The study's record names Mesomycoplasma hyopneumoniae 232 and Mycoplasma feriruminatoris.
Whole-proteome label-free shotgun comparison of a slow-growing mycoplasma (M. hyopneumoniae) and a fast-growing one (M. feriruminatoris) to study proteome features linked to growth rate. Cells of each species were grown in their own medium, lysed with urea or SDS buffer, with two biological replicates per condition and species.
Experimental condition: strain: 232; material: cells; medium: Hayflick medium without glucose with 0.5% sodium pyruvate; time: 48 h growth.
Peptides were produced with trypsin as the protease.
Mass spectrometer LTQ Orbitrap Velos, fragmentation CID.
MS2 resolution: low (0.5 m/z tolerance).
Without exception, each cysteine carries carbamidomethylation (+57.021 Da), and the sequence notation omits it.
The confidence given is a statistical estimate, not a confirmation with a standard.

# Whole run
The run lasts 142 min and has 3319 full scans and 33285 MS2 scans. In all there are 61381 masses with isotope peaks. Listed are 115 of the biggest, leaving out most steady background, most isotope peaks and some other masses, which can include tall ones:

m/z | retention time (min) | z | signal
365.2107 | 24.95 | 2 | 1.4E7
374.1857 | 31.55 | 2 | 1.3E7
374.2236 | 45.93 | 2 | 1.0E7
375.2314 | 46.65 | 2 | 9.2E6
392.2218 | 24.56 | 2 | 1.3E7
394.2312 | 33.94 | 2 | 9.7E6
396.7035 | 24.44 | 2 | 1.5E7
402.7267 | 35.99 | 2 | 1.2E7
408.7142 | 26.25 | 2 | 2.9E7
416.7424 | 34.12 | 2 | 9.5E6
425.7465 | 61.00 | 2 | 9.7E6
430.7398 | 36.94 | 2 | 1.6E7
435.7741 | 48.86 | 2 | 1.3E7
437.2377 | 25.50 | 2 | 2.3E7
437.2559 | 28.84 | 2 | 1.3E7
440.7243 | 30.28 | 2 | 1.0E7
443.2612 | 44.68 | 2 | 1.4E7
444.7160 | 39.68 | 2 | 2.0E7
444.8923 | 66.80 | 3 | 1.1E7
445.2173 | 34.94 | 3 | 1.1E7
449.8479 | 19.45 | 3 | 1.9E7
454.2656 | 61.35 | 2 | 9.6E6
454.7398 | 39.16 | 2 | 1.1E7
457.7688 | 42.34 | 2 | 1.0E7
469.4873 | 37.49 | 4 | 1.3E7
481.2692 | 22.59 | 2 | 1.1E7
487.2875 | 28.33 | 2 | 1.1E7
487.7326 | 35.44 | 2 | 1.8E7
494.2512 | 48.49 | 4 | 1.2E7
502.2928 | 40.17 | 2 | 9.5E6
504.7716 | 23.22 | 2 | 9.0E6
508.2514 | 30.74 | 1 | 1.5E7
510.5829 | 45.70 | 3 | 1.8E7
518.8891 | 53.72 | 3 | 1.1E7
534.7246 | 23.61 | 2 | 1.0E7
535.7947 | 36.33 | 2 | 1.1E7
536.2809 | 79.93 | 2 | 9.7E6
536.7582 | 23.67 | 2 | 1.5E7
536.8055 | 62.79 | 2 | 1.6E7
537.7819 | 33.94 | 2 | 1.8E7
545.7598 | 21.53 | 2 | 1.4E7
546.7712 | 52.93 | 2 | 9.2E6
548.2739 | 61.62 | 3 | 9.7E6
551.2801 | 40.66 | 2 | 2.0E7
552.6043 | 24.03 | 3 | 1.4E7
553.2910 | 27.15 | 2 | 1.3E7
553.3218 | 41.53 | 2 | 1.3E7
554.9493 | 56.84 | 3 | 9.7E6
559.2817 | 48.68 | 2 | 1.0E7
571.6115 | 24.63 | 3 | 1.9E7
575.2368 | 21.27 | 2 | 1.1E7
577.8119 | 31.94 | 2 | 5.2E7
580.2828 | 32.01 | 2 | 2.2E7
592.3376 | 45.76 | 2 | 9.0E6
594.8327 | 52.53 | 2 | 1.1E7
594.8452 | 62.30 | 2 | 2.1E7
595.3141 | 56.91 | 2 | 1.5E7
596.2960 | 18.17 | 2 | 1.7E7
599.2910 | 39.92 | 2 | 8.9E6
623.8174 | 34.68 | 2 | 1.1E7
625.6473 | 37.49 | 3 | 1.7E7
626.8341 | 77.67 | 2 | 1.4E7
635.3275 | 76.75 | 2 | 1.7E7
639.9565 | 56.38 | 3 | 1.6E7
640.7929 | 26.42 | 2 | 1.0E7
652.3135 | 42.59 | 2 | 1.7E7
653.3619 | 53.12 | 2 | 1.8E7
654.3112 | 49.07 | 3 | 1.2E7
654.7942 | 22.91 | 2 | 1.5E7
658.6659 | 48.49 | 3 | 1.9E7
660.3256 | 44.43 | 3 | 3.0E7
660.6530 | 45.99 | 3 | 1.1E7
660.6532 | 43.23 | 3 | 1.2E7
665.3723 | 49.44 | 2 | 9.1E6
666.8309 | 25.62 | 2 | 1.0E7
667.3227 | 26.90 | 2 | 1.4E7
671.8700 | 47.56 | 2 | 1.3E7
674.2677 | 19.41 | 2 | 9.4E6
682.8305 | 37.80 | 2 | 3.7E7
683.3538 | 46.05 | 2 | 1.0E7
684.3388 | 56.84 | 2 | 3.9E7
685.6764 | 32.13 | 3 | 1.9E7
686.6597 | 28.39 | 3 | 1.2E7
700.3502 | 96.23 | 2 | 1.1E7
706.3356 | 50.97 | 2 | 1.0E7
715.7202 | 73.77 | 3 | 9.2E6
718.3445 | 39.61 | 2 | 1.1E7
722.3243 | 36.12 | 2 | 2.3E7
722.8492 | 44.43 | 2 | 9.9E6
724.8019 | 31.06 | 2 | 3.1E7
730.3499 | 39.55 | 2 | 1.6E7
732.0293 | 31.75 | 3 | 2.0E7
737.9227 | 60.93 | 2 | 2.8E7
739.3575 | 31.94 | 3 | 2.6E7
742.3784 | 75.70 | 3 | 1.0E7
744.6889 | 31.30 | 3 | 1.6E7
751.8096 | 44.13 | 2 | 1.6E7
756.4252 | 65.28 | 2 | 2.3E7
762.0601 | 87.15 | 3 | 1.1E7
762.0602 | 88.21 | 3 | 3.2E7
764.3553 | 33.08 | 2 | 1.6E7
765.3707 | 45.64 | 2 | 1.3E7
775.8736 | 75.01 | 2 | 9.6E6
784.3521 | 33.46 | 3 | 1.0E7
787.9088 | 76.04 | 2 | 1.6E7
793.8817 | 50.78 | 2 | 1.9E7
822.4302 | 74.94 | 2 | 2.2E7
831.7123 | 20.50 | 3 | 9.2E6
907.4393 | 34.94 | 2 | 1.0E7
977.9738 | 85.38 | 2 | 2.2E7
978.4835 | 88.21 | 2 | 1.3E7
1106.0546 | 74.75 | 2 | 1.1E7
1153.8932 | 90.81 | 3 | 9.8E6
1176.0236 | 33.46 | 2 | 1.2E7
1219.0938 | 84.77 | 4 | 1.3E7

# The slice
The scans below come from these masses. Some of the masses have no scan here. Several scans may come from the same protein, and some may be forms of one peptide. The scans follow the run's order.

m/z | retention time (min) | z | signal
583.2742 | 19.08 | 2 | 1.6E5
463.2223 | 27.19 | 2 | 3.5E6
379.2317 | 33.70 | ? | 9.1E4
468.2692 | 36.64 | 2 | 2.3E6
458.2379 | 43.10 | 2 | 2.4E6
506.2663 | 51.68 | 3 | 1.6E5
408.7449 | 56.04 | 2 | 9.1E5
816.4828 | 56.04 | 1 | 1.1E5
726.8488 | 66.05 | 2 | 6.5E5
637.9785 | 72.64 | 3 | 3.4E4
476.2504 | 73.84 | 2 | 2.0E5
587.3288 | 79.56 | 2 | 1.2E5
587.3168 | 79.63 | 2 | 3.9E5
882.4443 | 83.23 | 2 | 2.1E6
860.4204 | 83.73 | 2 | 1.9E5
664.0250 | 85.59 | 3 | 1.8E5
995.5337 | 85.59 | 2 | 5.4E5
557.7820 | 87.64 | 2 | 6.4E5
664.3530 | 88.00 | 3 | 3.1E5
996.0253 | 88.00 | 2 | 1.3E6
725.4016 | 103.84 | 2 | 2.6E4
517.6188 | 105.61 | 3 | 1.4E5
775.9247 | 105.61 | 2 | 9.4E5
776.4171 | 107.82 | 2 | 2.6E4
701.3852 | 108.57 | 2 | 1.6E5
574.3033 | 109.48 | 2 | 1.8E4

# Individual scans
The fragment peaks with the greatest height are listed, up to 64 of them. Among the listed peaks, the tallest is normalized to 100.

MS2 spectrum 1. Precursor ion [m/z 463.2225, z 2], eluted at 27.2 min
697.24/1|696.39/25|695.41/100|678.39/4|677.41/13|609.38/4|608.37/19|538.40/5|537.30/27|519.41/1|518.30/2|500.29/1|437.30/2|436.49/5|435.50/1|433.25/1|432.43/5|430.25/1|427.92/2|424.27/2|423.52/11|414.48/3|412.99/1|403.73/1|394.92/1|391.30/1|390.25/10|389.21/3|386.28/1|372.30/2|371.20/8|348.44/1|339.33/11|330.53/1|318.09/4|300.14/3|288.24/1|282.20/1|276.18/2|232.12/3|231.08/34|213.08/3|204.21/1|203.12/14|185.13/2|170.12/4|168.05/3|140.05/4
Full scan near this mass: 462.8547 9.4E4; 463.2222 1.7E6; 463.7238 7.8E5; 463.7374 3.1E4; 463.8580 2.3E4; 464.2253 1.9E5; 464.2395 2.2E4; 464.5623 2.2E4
Labelled peaks: y2 = 276.18 | y3 = 390.25 | y4 = 537.30 | y5 = 608.37 | y6 = 695.41 | b2 = 231.08 | b3 = 318.09 | b4 = 389.21 | y6-H2O = 677.41 | y6-H2O++ = 339.33 | b2-H2O = 213.08 | b3-H2O = 300.14 | b4-H2O = 371.20 | b5-H2O = 518.30 | a2 = 203.12 | y3 isotope = 391.30 | y4 isotope = 538.40 | y5 isotope = 609.38 | y6 isotope = 696.39
Best hit: TESAFNTR (prob. 99%)

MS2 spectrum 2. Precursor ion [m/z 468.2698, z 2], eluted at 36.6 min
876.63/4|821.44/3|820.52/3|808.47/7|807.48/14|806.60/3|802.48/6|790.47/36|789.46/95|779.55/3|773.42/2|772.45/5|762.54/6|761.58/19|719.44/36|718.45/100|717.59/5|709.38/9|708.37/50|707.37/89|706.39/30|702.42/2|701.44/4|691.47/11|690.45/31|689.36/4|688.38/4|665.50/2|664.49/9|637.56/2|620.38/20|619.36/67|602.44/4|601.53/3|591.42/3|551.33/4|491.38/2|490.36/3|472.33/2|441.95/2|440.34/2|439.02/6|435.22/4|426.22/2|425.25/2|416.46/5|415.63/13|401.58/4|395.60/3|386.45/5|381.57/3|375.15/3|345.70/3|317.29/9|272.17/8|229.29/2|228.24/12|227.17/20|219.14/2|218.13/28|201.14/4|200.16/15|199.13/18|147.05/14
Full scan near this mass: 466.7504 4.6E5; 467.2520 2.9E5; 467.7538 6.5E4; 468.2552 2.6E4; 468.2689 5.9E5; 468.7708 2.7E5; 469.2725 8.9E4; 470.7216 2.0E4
Labelled peaks: y1 = 147.05 | y2 = 218.13 | y3 = 317.29 | y5 = 551.33 | y6 = 664.49 | y7 = 779.55 | b2 = 272.17 | b4 = 472.33 | b5 = 619.36 | b6 = 718.45 | b7 = 789.46 | b6-NH3 = 701.44 | b7-NH3 = 772.45 | b5 isotope = 620.38 | y6 isotope = 665.50 | b6-NH3 isotope = 702.42 | b6 isotope = 719.44 | b7-NH3 isotope = 773.42 | b7 isotope = 790.47
Best hit: RDISFVAK (prob. 99%)

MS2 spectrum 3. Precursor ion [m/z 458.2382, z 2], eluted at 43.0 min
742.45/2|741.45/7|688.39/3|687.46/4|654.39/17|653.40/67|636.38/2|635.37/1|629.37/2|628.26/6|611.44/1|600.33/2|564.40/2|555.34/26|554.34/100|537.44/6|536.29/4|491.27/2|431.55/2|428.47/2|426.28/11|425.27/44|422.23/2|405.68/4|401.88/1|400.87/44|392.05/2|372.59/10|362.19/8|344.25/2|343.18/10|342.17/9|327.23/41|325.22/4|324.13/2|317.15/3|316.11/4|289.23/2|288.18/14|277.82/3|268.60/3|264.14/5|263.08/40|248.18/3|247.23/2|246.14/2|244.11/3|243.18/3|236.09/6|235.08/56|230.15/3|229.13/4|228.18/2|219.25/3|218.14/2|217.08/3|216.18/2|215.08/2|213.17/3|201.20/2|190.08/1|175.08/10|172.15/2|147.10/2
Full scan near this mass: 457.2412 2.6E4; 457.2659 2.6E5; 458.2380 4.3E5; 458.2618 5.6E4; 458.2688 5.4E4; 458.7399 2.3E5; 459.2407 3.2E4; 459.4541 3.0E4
Labelled peaks: y1 = 175.08 | y2 = 288.18 | y3 = 425.27 | y4 = 554.34 | y5 = 653.40 | y5++ = 327.23 | y6++ = 400.87 | b2 = 263.08 | b3 = 362.19 | b4 = 491.27 | b5 = 628.26 | b6 = 741.45 | y4-H2O = 536.29 | y5-NH3 = 636.38 | a2 = 235.08 | a5 = 600.33 | y3 isotope = 426.28 | y4 isotope = 555.34 | b5 isotope = 629.37 | y5 isotope = 654.39 | b6 isotope = 742.45
Best hit: DFVEHIR (prob. 99%)

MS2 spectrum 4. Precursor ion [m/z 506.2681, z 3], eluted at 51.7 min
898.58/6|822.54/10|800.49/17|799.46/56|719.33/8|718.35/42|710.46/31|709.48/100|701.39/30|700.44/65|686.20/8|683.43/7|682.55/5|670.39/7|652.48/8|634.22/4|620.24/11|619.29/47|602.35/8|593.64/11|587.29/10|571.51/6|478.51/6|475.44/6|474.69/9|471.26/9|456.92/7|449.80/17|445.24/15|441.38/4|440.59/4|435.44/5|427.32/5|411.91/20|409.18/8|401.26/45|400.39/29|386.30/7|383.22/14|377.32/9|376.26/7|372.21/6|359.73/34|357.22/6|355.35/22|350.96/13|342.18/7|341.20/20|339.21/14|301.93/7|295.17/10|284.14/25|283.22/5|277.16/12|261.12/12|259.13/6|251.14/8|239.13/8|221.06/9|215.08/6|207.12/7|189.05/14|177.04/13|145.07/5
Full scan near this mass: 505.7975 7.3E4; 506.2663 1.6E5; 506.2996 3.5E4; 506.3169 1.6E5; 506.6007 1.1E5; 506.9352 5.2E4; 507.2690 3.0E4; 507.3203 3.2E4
Labelled peaks: y2 = 261.12 | y3 = 376.26 | y5 = 619.29 | y6 = 718.35 | y6++ = 359.73 | y7++ = 409.18 | b5 = 587.29 | b6 = 700.44 | b7 = 799.46 | b8 = 898.58 | b8++ = 449.80 | y5-NH3 = 602.35 | b3-H2O = 341.20 | b6++ or y6-H2O++ = 350.96 | b7++ or y7-H2O++ = 400.39 | y5 isotope = 620.24 | b6 isotope = 701.39 | y6 isotope = 719.33 | b7 isotope = 800.49
Best hit: KETLDLVVNEN(+0.98)NK (prob. 75%); alternatively KETLDLVVNENN(+0.98)K (prob. 15%); alternatively KETLDLVVN(+0.98)ENNK (prob. 10%)
The fragments leave the site open.

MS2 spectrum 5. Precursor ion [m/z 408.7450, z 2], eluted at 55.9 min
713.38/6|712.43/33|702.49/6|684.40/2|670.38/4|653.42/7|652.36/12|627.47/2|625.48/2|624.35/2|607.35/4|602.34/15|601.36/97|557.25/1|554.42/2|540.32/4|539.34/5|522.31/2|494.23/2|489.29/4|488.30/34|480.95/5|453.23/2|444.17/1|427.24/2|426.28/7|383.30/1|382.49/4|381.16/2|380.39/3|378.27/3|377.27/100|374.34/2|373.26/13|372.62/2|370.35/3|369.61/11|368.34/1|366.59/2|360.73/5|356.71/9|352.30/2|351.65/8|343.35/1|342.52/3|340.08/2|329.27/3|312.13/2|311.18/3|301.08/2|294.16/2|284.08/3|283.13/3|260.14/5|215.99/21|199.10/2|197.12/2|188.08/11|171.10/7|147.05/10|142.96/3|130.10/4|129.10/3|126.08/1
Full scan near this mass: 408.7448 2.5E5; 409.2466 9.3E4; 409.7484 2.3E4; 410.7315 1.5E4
Labelled peaks: y1 = 147.05 | y2 = 260.14 | y3 = 373.26 | y4 = 488.30 | y5 = 601.36 | y6 = 702.49 | y6++ = 351.65 | b2 = 215.99 | b3 = 329.27 | b4 = 444.17 | b5 = 557.25 | b6 = 670.38 | y1-H2O = 129.10 | y1-NH3 = 130.10 | b3-H2O = 311.18 | b5-H2O = 539.34 | b6-H2O = 652.36 | a2 = 188.08 | y3 isotope = 374.34 | y4 isotope = 489.29 | y5 isotope = 602.34
Best hit: NTLDLIK (prob. 95%)

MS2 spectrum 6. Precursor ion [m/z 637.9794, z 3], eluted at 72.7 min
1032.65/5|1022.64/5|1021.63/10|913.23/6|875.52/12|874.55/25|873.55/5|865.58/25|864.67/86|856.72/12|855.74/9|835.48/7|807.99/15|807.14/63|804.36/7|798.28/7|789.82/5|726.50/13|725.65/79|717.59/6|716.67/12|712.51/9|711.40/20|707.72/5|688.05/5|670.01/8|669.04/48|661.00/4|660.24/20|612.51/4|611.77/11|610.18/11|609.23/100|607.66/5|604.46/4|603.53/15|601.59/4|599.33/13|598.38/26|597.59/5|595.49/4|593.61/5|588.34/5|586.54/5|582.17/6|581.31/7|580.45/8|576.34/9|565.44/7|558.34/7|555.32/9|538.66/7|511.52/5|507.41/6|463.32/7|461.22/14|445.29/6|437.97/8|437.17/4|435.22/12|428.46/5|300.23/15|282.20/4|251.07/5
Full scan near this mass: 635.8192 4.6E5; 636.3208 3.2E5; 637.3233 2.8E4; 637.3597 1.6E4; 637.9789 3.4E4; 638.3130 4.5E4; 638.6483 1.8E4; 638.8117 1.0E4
Labelled peaks: y4 = 461.22 | y5 = 598.38 | y6 = 711.40 | y7 = 874.55 | y8 = 1021.63 | y10++ = 611.77 | y11++ = 669.04 | y12++ = 725.65 | y13++ = 807.14 | y14++ = 864.67 | y15++ = 913.23 | y15+++ = 609.23 | b3 = 300.23 | b4 = 463.32 | b5 = 576.34 | b7 = 804.36 | y5-H2O = 580.45 | b3-H2O = 282.20 | b4-H2O = 445.29 | b5-H2O = 558.34 | a4 = 435.22 | y5 isotope = 599.33 | y6 isotope = 712.51 | y7 isotope = 875.52 | y8 isotope = 1022.64
Best hit: SPDYLNNSFYLHSNLK (prob. 99%)

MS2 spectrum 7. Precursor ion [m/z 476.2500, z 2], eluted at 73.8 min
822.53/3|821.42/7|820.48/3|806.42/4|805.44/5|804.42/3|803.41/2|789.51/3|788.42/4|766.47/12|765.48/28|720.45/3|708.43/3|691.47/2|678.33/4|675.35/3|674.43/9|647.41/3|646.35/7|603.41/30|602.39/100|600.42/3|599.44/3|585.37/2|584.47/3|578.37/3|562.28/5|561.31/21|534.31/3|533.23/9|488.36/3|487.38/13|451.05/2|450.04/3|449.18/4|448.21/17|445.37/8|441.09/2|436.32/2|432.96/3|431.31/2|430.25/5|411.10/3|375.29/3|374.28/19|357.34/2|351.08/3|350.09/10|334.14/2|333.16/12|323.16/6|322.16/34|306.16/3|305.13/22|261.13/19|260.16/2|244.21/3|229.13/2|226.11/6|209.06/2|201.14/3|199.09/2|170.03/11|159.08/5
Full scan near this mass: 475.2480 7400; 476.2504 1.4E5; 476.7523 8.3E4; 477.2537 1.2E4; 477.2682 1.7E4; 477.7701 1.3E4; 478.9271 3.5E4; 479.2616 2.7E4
Labelled peaks: y2 = 261.13 | y3 = 374.28 | y4 = 487.38 | y5 = 602.39 | y6 = 765.48 | b2 = 350.09 | b4 = 578.37 | b5 = 691.47 | b6 = 805.44 | y5-H2O = 584.47 | b2-NH3 = 333.16 | b3-NH3 = 448.21 | b6-NH3 = 788.42 | a2 = 322.16 | b2 isotope = 351.08 | y3 isotope = 375.29 | b3-NH3 isotope = 449.18 | y4 isotope = 488.36 | y5 isotope = 603.41 | y6 isotope = 766.47
Best hit: WYDLLNK (prob. 99%)

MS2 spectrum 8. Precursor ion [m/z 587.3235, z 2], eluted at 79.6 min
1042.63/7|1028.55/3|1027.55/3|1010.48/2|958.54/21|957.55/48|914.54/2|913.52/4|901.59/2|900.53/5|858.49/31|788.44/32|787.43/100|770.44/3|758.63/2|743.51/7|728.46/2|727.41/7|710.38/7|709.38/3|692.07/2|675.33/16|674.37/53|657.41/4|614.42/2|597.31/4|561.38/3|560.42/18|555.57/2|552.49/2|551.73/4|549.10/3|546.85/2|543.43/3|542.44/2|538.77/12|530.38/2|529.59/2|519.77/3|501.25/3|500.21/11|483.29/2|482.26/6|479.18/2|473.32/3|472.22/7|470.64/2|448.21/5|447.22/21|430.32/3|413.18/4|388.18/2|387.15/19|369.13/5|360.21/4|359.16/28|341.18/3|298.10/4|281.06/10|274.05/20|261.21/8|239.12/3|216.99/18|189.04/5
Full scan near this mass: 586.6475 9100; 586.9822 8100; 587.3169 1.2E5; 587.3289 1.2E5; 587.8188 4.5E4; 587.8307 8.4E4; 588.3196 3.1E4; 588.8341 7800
Labelled peaks: y2 = 261.21 | y3 = 447.22 | y4 = 560.42 | y5 = 674.37 | y6 = 787.43 | y7 = 900.53 | y8 = 957.55 | b2 = 216.99 | b3 = 274.05 | b4 = 387.15 | b5 = 500.21 | b6 = 614.42 | b7 = 727.41 | b8 = 913.52 | b9 = 1027.55 | y5-NH3 = 657.41 | y6-NH3 = 770.44 | b4-H2O = 369.13 | b5-H2O = 482.26 | b6-NH3 = 597.31 | b7-H2O = 709.38 | b7-NH3 = 710.38 | b9-NH3 = 1010.48 | a2 = 189.04 | a4 = 359.16 | b4 isotope = 388.18 | y3 isotope = 448.21 | b5-H2O isotope = 483.29 | b5 isotope = 501.25 | y4 isotope = 561.38 | y5 isotope = 675.33 | b7 isotope = 728.46 | y6 isotope = 788.44 | y7 isotope = 901.59 | b8 isotope = 914.54 | y8 isotope = 958.54 | b9 isotope = 1028.55
Best hit: SEGIINLWNK (prob. 90%)

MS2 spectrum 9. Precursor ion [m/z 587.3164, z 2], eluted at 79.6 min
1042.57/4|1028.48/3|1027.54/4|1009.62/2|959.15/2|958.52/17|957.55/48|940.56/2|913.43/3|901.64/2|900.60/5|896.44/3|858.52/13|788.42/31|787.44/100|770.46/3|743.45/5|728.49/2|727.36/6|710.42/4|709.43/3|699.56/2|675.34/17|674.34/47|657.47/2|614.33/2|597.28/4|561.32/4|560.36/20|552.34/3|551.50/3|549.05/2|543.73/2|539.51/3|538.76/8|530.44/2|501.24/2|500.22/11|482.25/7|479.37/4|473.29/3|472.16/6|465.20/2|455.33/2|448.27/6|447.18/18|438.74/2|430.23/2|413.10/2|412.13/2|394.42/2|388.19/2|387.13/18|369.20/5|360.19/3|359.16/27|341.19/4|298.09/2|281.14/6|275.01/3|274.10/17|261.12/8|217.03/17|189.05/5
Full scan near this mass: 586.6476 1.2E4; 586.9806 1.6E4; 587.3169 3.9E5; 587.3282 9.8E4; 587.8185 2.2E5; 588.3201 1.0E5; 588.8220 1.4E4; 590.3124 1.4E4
Same precursor as scan 8 and at about the same time. Recurring here: that scan's b9, y2, y3, y4, y5, y6, y7 and y8.
Labelled peaks: y2 = 261.12 | y3 = 447.18 | y4 = 560.36 | y5 = 674.34 | y6 = 787.44 | y7 = 900.60 | y8 = 957.55 | y8++ = 479.37 | y9++ = 543.73 | b2 = 217.03 | b3 = 274.10 | b4 = 387.13 | b5 = 500.22 | b6 = 614.33 | b7 = 727.36 | b8 = 913.43 | b9 = 1027.54 | y3-NH3 = 430.23 | y6-NH3 = 770.46 | b4-H2O = 369.20 | b5-H2O = 482.25 | b6-NH3 = 597.28 | b7-H2O = 709.43 | b7-NH3 = 710.42 | b8-NH3 = 896.44 | a2 = 189.05 | a4 = 359.16 | b4 isotope = 388.19 | y3 isotope = 448.27 | b5 isotope = 501.24 | y4 isotope = 561.32 | y5 isotope = 675.34 | b7 isotope = 728.49 | y6 isotope = 788.42 | y7 isotope = 901.64 | y8 isotope = 958.52 | b9 isotope = 1028.48
Best hit: SEGIINLWNK (prob. 99%)

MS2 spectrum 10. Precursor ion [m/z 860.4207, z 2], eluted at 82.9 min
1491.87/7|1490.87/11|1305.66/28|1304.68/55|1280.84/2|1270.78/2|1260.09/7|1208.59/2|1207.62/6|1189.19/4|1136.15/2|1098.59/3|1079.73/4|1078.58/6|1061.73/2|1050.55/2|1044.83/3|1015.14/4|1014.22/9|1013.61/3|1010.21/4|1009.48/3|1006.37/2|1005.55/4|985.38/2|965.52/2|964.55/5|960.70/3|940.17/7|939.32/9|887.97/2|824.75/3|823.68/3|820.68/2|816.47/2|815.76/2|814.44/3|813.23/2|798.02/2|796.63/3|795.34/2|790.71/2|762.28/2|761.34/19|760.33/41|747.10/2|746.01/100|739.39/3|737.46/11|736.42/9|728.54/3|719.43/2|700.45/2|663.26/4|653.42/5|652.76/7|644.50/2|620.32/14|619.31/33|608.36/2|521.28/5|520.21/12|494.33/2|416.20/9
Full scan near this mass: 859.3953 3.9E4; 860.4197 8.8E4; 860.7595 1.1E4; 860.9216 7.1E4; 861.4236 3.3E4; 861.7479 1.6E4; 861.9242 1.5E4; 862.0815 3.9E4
Labelled peaks: y4 = 494.33 | y5 = 608.36 | y6 = 736.42 | y8 = 964.55 | y9 = 1078.58 | y10 = 1207.62 | y11 = 1304.68 | y12 = 1490.87 | y12++ = 746.01 | b3 = 416.20 | y6-NH3 = 719.43 | b6-NH3 = 739.39 | y8 isotope = 965.52 | y9 isotope = 1079.73 | y11 isotope = 1305.66 | y12 isotope = 1491.87
Best hit: TQWPENLDQNSLFK (prob. 99%)

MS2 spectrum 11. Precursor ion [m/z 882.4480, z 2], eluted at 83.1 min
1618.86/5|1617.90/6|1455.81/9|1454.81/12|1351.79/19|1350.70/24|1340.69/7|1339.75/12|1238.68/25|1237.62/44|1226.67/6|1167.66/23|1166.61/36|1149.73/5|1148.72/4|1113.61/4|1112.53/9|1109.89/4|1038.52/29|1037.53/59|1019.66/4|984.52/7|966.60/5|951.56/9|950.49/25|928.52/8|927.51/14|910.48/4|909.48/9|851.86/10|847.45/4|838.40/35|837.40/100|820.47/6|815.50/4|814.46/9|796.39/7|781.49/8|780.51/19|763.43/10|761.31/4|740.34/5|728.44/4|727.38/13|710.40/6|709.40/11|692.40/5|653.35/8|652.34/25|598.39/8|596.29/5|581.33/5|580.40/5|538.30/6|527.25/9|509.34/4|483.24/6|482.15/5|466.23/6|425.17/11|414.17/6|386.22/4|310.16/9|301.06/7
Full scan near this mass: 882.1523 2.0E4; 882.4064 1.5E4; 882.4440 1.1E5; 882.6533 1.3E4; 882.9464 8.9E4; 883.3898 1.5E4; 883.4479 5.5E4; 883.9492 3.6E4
Labelled peaks: y2 = 310.16 | y3 = 425.17 | y4 = 538.30 | y5 = 652.34 | y6 = 780.51 | y7 = 837.40 | y8 = 950.49 | y9 = 1037.53 | y10 = 1166.61 | y11 = 1237.62 | y12 = 1350.70 | b3 = 301.06 | b4 = 414.17 | b5 = 527.25 | b6 = 598.39 | b7 = 727.38 | b8 = 814.46 | b9 = 927.51 | b10 = 984.52 | b11 = 1112.53 | b12 = 1226.67 | b13 = 1339.75 | b14 = 1454.81 | b15 = 1617.90 | y6-NH3 = 763.43 | y7-NH3 = 820.47 | y9-H2O = 1019.66 | b5-H2O = 509.34 | b6-H2O = 580.40 | b6-NH3 = 581.33 | b7-H2O = 709.40 | b8-H2O = 796.39 | b9-H2O = 909.48 | b10-H2O = 966.60 | a4 = 386.22 | y5 isotope = 653.35 | b7 isotope = 728.44 | y6 isotope = 781.49 | b8 isotope = 815.50 | y7 isotope = 838.40 | b9 isotope = 928.52 | y8 isotope = 951.56 | y9 isotope = 1038.52 | b11 isotope = 1113.61 | y10 isotope = 1167.66 | y11 isotope = 1238.68 | b13 isotope = 1340.69 | y12 isotope = 1351.79 | b14 isotope = 1455.81 | b15 isotope = 1618.86
Best hit: DQGLLAESLGQNLDYK (prob. 99%)

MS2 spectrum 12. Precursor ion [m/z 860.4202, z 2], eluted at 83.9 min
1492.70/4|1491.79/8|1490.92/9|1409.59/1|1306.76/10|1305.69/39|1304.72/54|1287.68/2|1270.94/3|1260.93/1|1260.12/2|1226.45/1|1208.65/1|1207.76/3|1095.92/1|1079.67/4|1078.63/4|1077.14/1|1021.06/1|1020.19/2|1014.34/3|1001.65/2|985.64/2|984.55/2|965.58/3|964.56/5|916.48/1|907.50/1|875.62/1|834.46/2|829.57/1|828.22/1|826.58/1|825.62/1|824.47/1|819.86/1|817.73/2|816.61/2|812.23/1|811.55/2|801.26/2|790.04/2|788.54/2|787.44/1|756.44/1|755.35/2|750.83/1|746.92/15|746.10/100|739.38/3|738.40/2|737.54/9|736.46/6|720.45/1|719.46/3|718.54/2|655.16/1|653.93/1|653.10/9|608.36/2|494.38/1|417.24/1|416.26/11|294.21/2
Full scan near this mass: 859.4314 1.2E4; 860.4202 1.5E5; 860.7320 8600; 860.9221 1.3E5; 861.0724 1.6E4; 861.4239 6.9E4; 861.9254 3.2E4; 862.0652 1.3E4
The same precursor as scan 10. The peaks in common include that scan's y5, y6, y8, y9, y10, y11, y12 and y12++.
Labelled peaks: y4 = 494.38 | y5 = 608.36 | y6 = 736.46 | y8 = 964.56 | y9 = 1078.63 | y10 = 1207.76 | y11 = 1304.72 | y11++ = 653.10 | y12 = 1490.92 | y12++ = 746.10 | b3 = 416.26 | b8 = 984.55 | y6-NH3 = 719.46 | b6-NH3 = 739.38 | b3 isotope = 417.24 | y6-NH3 isotope = 720.45 | y8 isotope = 965.58 | y9 isotope = 1079.67 | y11 isotope = 1305.69 | y12 isotope = 1491.79
Best hit: TQWPENLDQNSLFK (prob. 99%)

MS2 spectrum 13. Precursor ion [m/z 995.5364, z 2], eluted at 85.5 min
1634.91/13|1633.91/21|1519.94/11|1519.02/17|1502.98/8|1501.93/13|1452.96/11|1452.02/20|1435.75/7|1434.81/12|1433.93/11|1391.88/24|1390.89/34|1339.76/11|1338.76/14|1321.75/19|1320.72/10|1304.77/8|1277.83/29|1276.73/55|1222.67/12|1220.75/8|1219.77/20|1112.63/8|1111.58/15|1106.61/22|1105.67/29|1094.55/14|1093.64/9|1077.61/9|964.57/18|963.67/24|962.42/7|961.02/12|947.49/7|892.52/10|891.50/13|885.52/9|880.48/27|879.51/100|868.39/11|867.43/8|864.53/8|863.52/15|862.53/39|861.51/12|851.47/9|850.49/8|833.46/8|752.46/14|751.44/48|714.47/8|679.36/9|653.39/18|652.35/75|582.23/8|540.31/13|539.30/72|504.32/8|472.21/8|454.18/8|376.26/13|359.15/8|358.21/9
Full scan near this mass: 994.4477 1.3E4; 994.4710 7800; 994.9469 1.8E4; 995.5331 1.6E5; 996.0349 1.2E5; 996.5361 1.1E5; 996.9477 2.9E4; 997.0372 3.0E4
Labelled peaks: y3 = 376.26 | y4 = 539.30 | y5 = 652.35 | y6 = 751.44 | y7 = 879.51 | y9 = 1105.67 | y10 = 1219.77 | y11 = 1276.73 | y12 = 1390.89 | y14 = 1633.91 | b5 = 472.21 | b7 = 714.47 | b9 = 885.52 | b11 = 1111.58 | b13 = 1338.76 | y3-H2O = 358.21 | y7-H2O = 861.51 | y7-NH3 = 862.53 | b5-H2O = 454.18 | b6-H2O = 582.23 | b9-H2O = 867.43 | b9-NH3 = 868.39 | b11-H2O = 1093.64 | b11-NH3 = 1094.55 | b12-NH3 = 1222.67 | b13-H2O = 1320.72 | b13-NH3 = 1321.75 | b14-NH3 = 1434.81 | y4 isotope = 540.31 | y5 isotope = 653.39 | y6 isotope = 752.46 | y7-NH3 isotope = 863.52 | y7 isotope = 880.48 | y9 isotope = 1106.61 | b11 isotope = 1112.63 | y10 isotope = 1220.75 | y11 isotope = 1277.83 | b13 isotope = 1339.76 | y12 isotope = 1391.88 | b14-NH3 isotope = 1435.75 | y14 isotope = 1634.91
Best hit: IGSVDQNGNLIQVIYQTK (prob. 99%)

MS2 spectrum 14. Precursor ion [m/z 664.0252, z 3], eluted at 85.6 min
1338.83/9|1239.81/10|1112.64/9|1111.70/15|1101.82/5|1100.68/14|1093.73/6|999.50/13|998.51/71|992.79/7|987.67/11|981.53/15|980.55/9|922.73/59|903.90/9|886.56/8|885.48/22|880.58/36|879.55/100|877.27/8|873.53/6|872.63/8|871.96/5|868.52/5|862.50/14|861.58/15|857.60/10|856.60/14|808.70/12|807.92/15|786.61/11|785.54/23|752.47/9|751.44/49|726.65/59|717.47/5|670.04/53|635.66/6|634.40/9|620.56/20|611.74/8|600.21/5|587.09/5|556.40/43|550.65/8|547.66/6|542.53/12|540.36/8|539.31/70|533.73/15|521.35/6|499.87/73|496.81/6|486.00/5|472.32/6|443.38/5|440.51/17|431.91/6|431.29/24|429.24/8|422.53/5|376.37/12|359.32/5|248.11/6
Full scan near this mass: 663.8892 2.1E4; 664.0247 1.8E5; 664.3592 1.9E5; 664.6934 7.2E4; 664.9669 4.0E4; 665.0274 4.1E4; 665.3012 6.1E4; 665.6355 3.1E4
Same neutral mass as scan 13, at another charge and at about the same time. Shared peaks include that scan's b5, b9, b11, b13, y4, y6 and y7.
Labelled peaks: y2 = 248.11 | y4 = 539.31 | y6 = 751.44 | y7 = 879.55 | y7++ = 440.51 | y8 = 992.79 | y8++ = 496.81 | b5 = 472.32 | b6 = 600.21 | b9 = 885.48 | b9++ = 443.38 | b10 = 998.51 | b10++ = 499.87 | b11 = 1111.70 | b11++ = 556.40 | b12 = 1239.81 | b12++ = 620.56 | b13 = 1338.83 | b13++ = 670.04 | b14++ = 726.65 | b15++ = 807.92 | b16++ = 871.96 | b17++ = 922.73 | y3-NH3 = 359.32 | y4-H2O = 521.35 | y5-H2O = 634.40 | y7-H2O = 861.58 | b10-H2O = 980.55 | b10-NH3 = 981.53 | b14-H2O++ = 717.47 | y3 or y6++ = 376.37 | y4 isotope = 540.36 | y6 isotope = 752.47 | y7 isotope = 880.58 | b9 isotope = 886.56 | b10 isotope = 999.50 | b11 isotope = 1112.64
Best hit: IGSVDQNGNLIQVIYQTK (prob. 99%)

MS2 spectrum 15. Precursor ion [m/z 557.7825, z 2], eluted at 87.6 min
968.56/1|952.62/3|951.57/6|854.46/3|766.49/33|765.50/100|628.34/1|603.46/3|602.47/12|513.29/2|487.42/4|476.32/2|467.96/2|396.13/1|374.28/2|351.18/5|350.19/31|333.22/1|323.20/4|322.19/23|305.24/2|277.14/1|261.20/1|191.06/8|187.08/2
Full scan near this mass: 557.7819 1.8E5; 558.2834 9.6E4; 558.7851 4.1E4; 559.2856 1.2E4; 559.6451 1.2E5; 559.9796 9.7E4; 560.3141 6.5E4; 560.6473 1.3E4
Relative to scan 7, this peptide measures about 163.07 Da heavier. Shared peaks include that scan's y2, y3, y4, y5 and y6. Shifted by that mass: that scan's b2 to 513.29 (b3 here), b5 to 854.46 (b6 here), b6 to 968.56 (b7 here).
Labelled peaks: y2 = 261.20 | y3 = 374.28 | y4 = 487.42 | y5 = 602.47 | y6 = 765.50 | y7++ = 476.32 | b2 = 350.19 | b3 = 513.29 | b4 = 628.34 | b6 = 854.46 | b7 = 968.56 | a2 = 322.19 | b2 isotope = 351.18 | y5 isotope = 603.46 | y6 isotope = 766.49
Best hit: YWYDLLNK (prob. 99%)

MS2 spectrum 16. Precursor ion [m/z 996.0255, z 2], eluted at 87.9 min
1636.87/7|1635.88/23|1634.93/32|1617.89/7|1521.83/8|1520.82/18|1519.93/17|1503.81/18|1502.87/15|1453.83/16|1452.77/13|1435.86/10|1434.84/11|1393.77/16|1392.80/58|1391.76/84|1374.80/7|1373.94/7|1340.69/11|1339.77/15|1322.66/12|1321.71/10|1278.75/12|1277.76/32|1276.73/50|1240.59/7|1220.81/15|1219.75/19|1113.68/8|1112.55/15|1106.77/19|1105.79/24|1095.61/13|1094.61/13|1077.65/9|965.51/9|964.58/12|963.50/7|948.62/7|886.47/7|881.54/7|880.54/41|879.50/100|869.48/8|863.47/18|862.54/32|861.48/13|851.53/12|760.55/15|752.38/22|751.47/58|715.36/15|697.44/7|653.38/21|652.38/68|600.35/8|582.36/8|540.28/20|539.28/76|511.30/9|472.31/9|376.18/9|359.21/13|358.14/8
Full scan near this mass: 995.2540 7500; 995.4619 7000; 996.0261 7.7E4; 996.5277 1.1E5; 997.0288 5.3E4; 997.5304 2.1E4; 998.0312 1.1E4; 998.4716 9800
Against scan 13, the neutral mass is about 0.98 Da heavier. Shared peaks include scan 13's y3, y4, y5, y6, y7, y9, y10 and y11.
Labelled peaks: y3 = 376.18 | y4 = 539.28 | y5 = 652.38 | y6 = 751.47 | y7 = 879.50 | y9 = 1105.79 | y10 = 1219.75 | y11 = 1276.73 | y12 = 1391.76 | y13 = 1519.93 | y13++ = 760.55 | y14 = 1634.93 | b5 = 472.31 | b6 = 600.35 | b7 = 715.36 | b9 = 886.47 | b11 = 1112.55 | b12 = 1240.59 | b13 = 1339.77 | b14 = 1452.77 | y3-H2O = 358.14 | y3-NH3 = 359.21 | y7-H2O = 861.48 | y12-H2O = 1373.94 | y13-NH3 = 1502.87 | y14-NH3 = 1617.89 | b6-H2O = 582.36 | b7-H2O = 697.44 | b9-NH3 = 869.48 | b11-H2O = 1094.61 | b13-H2O = 1321.71 | b13-NH3 = 1322.66 | b14-H2O = 1434.84 | y4 isotope = 540.28 | y5 isotope = 653.38 | y6 isotope = 752.38 | y7 isotope = 880.54 | y9 isotope = 1106.77 | b11 isotope = 1113.68 | y10 isotope = 1220.81 | y11 isotope = 1277.76 | b13 isotope = 1340.69 | y12 isotope = 1392.80 | b14-H2O isotope = 1435.86 | y13 isotope = 1520.82 | y14 isotope = 1635.88
Best hit: IGSVDQN(+0.98)GNLIQVIYQTK (prob. 98%)

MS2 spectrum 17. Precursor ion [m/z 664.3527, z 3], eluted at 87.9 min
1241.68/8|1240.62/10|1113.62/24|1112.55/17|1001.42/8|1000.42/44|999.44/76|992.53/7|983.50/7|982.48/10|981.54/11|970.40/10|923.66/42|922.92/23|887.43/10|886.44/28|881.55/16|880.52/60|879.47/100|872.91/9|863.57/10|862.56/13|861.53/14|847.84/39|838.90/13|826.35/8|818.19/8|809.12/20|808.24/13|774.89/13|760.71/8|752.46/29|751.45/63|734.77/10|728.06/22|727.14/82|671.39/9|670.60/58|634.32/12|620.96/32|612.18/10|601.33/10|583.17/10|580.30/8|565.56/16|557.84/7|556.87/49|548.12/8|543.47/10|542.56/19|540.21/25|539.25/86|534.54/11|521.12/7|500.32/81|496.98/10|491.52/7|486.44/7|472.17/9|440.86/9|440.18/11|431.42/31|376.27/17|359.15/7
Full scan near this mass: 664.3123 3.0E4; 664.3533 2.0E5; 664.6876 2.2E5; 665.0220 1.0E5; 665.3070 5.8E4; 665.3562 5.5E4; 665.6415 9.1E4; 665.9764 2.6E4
Same neutral mass as scan 16, at another charge and at about the same time. The peaks in common include that scan's b9, b11, b12, y3, y4, y6, y7 and y13++.
Labelled peaks: y3 = 376.27 | y4 = 539.25 | y6 = 751.45 | y7 = 879.47 | y8 = 992.53 | y8++ = 496.98 | y13++ = 760.71 | y14++ = 818.19 | b5 = 472.17 | b9 = 886.44 | b10 = 999.44 | b10++ = 500.32 | b11 = 1112.55 | b11++ = 556.87 | b12 = 1240.62 | b12++ = 620.96 | b13++ = 670.60 | b14++ = 727.14 | b16++ = 872.91 | b17++ = 922.92 | y3-NH3 = 359.15 | y4-H2O = 521.12 | y5-H2O = 634.32 | y10-H2O++ = 601.33 | y4 isotope = 540.21 | y6 isotope = 752.46 | y7 isotope = 880.52 | b9 isotope = 887.43 | b10 isotope = 1000.42 | b12 isotope = 1241.68
Best hit: IGSVDQN(+0.98)GNLIQVIYQTK (prob. 65%); alternatively IGSVDQ(+0.98)NGNLIQVIYQTK (prob. 15%); alternatively IGSVDQNGN(+0.98)LIQVIYQTK (prob. 10%)
The fragments leave the site open.

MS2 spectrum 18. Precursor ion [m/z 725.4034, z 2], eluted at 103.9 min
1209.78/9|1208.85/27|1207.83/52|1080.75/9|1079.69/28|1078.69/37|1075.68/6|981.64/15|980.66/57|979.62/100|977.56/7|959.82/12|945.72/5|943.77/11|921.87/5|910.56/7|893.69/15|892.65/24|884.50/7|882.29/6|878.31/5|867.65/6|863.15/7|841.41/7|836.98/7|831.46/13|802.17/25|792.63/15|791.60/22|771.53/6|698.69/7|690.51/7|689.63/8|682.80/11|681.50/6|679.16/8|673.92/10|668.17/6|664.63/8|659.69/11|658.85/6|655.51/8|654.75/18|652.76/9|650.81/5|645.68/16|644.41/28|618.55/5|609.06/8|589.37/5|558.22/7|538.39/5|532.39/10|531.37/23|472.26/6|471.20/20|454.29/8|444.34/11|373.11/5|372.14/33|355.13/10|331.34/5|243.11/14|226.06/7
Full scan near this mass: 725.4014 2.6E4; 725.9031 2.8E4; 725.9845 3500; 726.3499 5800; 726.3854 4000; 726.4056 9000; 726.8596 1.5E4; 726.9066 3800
Labelled peaks: y3 = 331.34 | y4 = 444.34 | y5 = 531.37 | y6 = 644.41 | y7 = 791.60 | y8 = 892.65 | y9 = 979.62 | y10 = 1078.69 | y11 = 1207.83 | b2 = 243.11 | b3 = 372.14 | b4 = 471.20 | b5 = 558.22 | b2-NH3 = 226.06 | b3-NH3 = 355.13 | b4-NH3 = 454.29 | b3 isotope = 373.11 | b4 isotope = 472.26 | y5 isotope = 532.39 | y7 isotope = 792.63 | y8 isotope = 893.69 | y9 isotope = 980.66 | y10 isotope = 1079.69 | y11 isotope = 1208.85
Best hit: NQEVSTFLSLLAK (prob. 99%)

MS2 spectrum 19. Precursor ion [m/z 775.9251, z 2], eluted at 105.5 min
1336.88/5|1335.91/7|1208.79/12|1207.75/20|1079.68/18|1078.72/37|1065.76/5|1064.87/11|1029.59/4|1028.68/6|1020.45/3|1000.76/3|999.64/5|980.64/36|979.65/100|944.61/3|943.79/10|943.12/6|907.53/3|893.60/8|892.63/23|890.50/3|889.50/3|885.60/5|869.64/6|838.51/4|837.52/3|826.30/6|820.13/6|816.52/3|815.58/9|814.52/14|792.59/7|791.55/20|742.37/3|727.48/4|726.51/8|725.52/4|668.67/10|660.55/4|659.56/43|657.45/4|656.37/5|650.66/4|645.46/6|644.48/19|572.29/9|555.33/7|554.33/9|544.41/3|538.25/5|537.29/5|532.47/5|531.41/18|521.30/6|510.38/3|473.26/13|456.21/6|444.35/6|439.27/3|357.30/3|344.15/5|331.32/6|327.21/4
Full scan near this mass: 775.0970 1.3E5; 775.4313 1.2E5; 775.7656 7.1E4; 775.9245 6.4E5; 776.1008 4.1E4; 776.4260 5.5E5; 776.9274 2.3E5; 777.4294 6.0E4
Relative to scan 18, this peptide measures about 101.04 Da heavier. Shared peaks include that scan's y4, y5, y6, y7, y8, y9, y10 and y11. Moved by the same mass: scan 18's b2 to 344.15 (b3 here), b3 to 473.26 (b4 here), b4 to 572.29 (b5 here).
Labelled peaks: y3 = 331.32 | y4 = 444.35 | y5 = 531.41 | y6 = 644.48 | y7 = 791.55 | y8 = 892.63 | y9 = 979.65 | y10 = 1078.72 | y11 = 1207.75 | y12 = 1335.91 | y12++ = 668.67 | y13++ = 725.52 | b3 = 344.15 | b4 = 473.26 | b5 = 572.29 | b8 = 907.53 | b9 = 1020.45 | b3-NH3 = 327.21 | b4-NH3 = 456.21 | b5-H2O = 554.33 | b7-H2O = 742.37 | b8-H2O = 889.50 | a5 = 544.41 | y12-H2O++ or b6 = 659.56 | y5 isotope = 532.47 | y6 isotope = 645.46 | y7 isotope = 792.59 | y8 isotope = 893.60 | y9 isotope = 980.64 | y10 isotope = 1079.68 | y11 isotope = 1208.79 | y12 isotope = 1336.88
Best hit: TNQEVSTFLSLLAK (prob. 99%)

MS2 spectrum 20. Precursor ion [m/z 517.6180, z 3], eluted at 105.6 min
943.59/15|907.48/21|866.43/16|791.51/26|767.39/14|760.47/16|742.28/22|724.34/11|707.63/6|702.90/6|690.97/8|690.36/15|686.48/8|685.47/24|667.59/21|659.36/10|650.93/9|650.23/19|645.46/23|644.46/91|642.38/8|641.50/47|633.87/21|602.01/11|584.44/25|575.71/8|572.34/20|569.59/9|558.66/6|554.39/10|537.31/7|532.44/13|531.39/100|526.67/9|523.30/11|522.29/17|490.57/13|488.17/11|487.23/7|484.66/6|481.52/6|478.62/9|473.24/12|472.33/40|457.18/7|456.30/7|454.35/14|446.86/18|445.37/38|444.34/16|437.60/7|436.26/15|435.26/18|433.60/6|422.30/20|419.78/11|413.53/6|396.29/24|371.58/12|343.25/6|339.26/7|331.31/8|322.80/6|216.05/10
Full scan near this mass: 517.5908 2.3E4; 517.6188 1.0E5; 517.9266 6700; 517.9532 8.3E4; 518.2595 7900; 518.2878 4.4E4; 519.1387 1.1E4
Same neutral mass as scan 19, in a different charge state and at about the same time. Recurring here: that scan's b5, b8, y3, y4, y5, y6 and y7.
Labelled peaks: y3 = 331.31 | y4 = 444.34 | y5 = 531.39 | y6 = 644.46 | y6++ = 322.80 | y7 = 791.51 | y7++ = 396.29 | y8++ = 446.86 | y9++ = 490.57 | b2 = 216.05 | b5 = 572.34 | b6 = 659.36 | b7 = 760.47 | b8 = 907.48 | b8++ = 454.35 | b12++ = 667.59 | b13++ = 702.90 | y9-H2O++ = 481.52 | b4-NH3 = 456.30 | b8-H2O++ = 445.37 | b11-H2O++ = 602.01 | b10++ or b5-H2O = 554.39 | y5 isotope = 532.44 | y6 isotope = 645.46
Best hit: TNQEVSTFLSLLAK (prob. 99%)

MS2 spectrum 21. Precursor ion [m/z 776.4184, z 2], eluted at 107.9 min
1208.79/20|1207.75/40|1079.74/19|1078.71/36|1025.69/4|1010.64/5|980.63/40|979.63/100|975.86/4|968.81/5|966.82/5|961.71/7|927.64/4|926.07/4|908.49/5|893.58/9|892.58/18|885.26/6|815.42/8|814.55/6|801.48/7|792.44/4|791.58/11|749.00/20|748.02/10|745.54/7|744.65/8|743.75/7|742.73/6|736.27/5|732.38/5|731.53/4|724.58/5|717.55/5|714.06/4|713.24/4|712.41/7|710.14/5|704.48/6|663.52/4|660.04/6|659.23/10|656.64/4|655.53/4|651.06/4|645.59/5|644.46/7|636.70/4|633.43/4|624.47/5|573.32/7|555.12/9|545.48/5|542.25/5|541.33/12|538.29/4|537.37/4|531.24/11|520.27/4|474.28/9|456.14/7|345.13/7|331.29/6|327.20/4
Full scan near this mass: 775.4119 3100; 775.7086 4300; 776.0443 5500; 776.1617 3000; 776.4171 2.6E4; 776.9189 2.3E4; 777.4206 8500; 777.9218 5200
Against scan 19, this peptide measures about 0.99 Da heavier. The peaks in common include scan 19's y3, y6, y7, y8, y9, y10 and y11.
Labelled peaks: y3 = 331.29 | y6 = 644.46 | y7 = 791.58 | y8 = 892.58 | y9 = 979.63 | y10 = 1078.71 | y11 = 1207.75 | b3 = 345.13 | b4 = 474.28 | b5 = 573.32 | b8 = 908.49 | y9-H2O = 961.71 | b3-H2O = 327.20 | b4-H2O = 456.14 | y7 isotope = 792.44 | y8 isotope = 893.58 | y9 isotope = 980.63 | y10 isotope = 1079.74 | y11 isotope = 1208.79
Best hit: TN(+0.98)QEVSTFLSLLAK (prob. 80%); alternatively TNQ(+0.98)EVSTFLSLLAK (prob. 15%)
The fragments leave the site open.

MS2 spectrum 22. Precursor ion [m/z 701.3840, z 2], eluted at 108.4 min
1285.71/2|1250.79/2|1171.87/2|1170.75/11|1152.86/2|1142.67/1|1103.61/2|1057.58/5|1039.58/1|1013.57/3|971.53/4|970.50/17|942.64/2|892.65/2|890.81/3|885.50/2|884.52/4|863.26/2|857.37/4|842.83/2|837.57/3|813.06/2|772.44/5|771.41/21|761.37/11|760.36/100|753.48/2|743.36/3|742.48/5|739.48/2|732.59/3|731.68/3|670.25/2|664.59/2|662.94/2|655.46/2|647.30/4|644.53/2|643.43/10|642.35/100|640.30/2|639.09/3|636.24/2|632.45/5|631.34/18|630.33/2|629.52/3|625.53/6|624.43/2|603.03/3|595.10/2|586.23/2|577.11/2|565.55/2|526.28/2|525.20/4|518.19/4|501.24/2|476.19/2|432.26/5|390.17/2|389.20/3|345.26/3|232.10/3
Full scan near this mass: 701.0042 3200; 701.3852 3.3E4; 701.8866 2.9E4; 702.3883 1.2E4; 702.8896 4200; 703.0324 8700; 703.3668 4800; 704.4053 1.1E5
Labelled peaks: y2 = 232.10 | y3 = 345.26 | y4 = 432.26 | y6 = 642.35 | y7 = 771.41 | y8 = 884.52 | y9 = 1013.57 | b3 = 389.20 | b4 = 518.19 | b5 = 631.34 | b6 = 760.36 | b7 = 857.37 | b8 = 970.50 | b9 = 1057.58 | b10 = 1170.75 | y6-H2O = 624.43 | y7-H2O = 753.48 | b4-NH3 = 501.24 | b6-H2O = 742.48 | b9-H2O = 1039.58 | b5 isotope = 632.45 | y6 isotope = 643.43 | b6 isotope = 761.37 | y7 isotope = 772.44 | y8 isotope = 885.50 | b8 isotope = 971.53 | b10 isotope = 1171.87
Best hit: IQFELEPISLNV (prob. 99%)

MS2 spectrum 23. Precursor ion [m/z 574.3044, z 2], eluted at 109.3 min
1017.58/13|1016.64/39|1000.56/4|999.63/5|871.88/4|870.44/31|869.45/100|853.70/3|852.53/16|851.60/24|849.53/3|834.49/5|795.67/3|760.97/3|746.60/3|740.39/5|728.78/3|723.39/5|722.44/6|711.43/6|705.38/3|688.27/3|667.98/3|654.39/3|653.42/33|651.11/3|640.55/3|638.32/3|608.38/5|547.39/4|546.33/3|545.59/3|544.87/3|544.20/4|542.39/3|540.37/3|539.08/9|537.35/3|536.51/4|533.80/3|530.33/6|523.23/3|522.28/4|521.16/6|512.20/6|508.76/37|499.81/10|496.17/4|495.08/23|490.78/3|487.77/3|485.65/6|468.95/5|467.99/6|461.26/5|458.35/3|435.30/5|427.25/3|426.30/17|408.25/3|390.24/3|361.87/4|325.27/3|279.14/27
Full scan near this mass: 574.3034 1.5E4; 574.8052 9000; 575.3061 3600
Labelled peaks: y2 = 279.14 | y4 = 495.08 | y5 = 608.38 | b3 = 325.27 | b4 = 426.30 | b5 = 540.37 | b6 = 653.42 | b7 = 740.39 | b8 = 869.45 | b9 = 1016.64 | y3-H2O = 390.24 | y6-NH3 = 705.38 | b8-H2O = 851.60 | b4 isotope = 427.25 | y4 isotope = 496.17 | b6 isotope = 654.39 | b8-H2O isotope = 852.53 | b8 isotope = 870.44 | b9 isotope = 1017.58
Best hit: NPITNLSEFL (prob. 99%)

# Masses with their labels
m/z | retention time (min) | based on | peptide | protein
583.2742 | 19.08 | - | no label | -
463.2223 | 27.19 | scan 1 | TESAFNTR | mhp385
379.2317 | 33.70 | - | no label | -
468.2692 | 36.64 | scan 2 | RDISFVAK | mhp385
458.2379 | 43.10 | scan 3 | DFVEHIR | mhp385
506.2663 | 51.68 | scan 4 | KETLDLVVNEN(+0.98)NK (site uncertain) | mhp385
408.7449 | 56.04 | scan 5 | NTLDLIK | mhp385
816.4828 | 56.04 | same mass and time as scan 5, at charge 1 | NTLDLIK | mhp385
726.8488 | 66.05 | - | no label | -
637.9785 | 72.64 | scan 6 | SPDYLNNSFYLHSNLK | mhp385
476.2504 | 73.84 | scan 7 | WYDLLNK | mhp385
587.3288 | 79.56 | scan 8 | SEGIINLWNK | mhp385
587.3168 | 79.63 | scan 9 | SEGIINLWNK | mhp385
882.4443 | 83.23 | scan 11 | DQGLLAESLGQNLDYK | mhp385
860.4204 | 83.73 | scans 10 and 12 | TQWPENLDQNSLFK | mhp385
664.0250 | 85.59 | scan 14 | IGSVDQNGNLIQVIYQTK | mhp385
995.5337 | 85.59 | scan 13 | IGSVDQNGNLIQVIYQTK | mhp385
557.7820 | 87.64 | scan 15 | YWYDLLNK | mhp385
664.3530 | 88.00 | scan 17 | IGSVDQN(+0.98)GNLIQVIYQTK (site uncertain) | mhp385
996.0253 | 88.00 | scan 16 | IGSVDQN(+0.98)GNLIQVIYQTK | mhp385
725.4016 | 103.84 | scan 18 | NQEVSTFLSLLAK | mhp385
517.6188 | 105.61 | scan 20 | TNQEVSTFLSLLAK | mhp385
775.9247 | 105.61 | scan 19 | TNQEVSTFLSLLAK | mhp385
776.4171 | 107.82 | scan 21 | TN(+0.98)QEVSTFLSLLAK (site uncertain) | mhp385
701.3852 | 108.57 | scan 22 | IQFELEPISLNV | mhp385
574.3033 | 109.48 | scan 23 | NPITNLSEFL | mhp385

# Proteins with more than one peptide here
- Scans 1, 2, 3, 4, 5, 6, 7, 8, 9, 10, 11, 12, 13, 14, 15, 16, 17, 18, 19, 20, 21, 22 and 23: 16 peptides of Uncharacterized protein (mhp385, Q600R9, Mesomycoplasma hyopneumoniae). These scans cover residues 565-574, 578-607, 615-628, 661-698, 716-725, 736-763 and 790-820 of its 988 residues.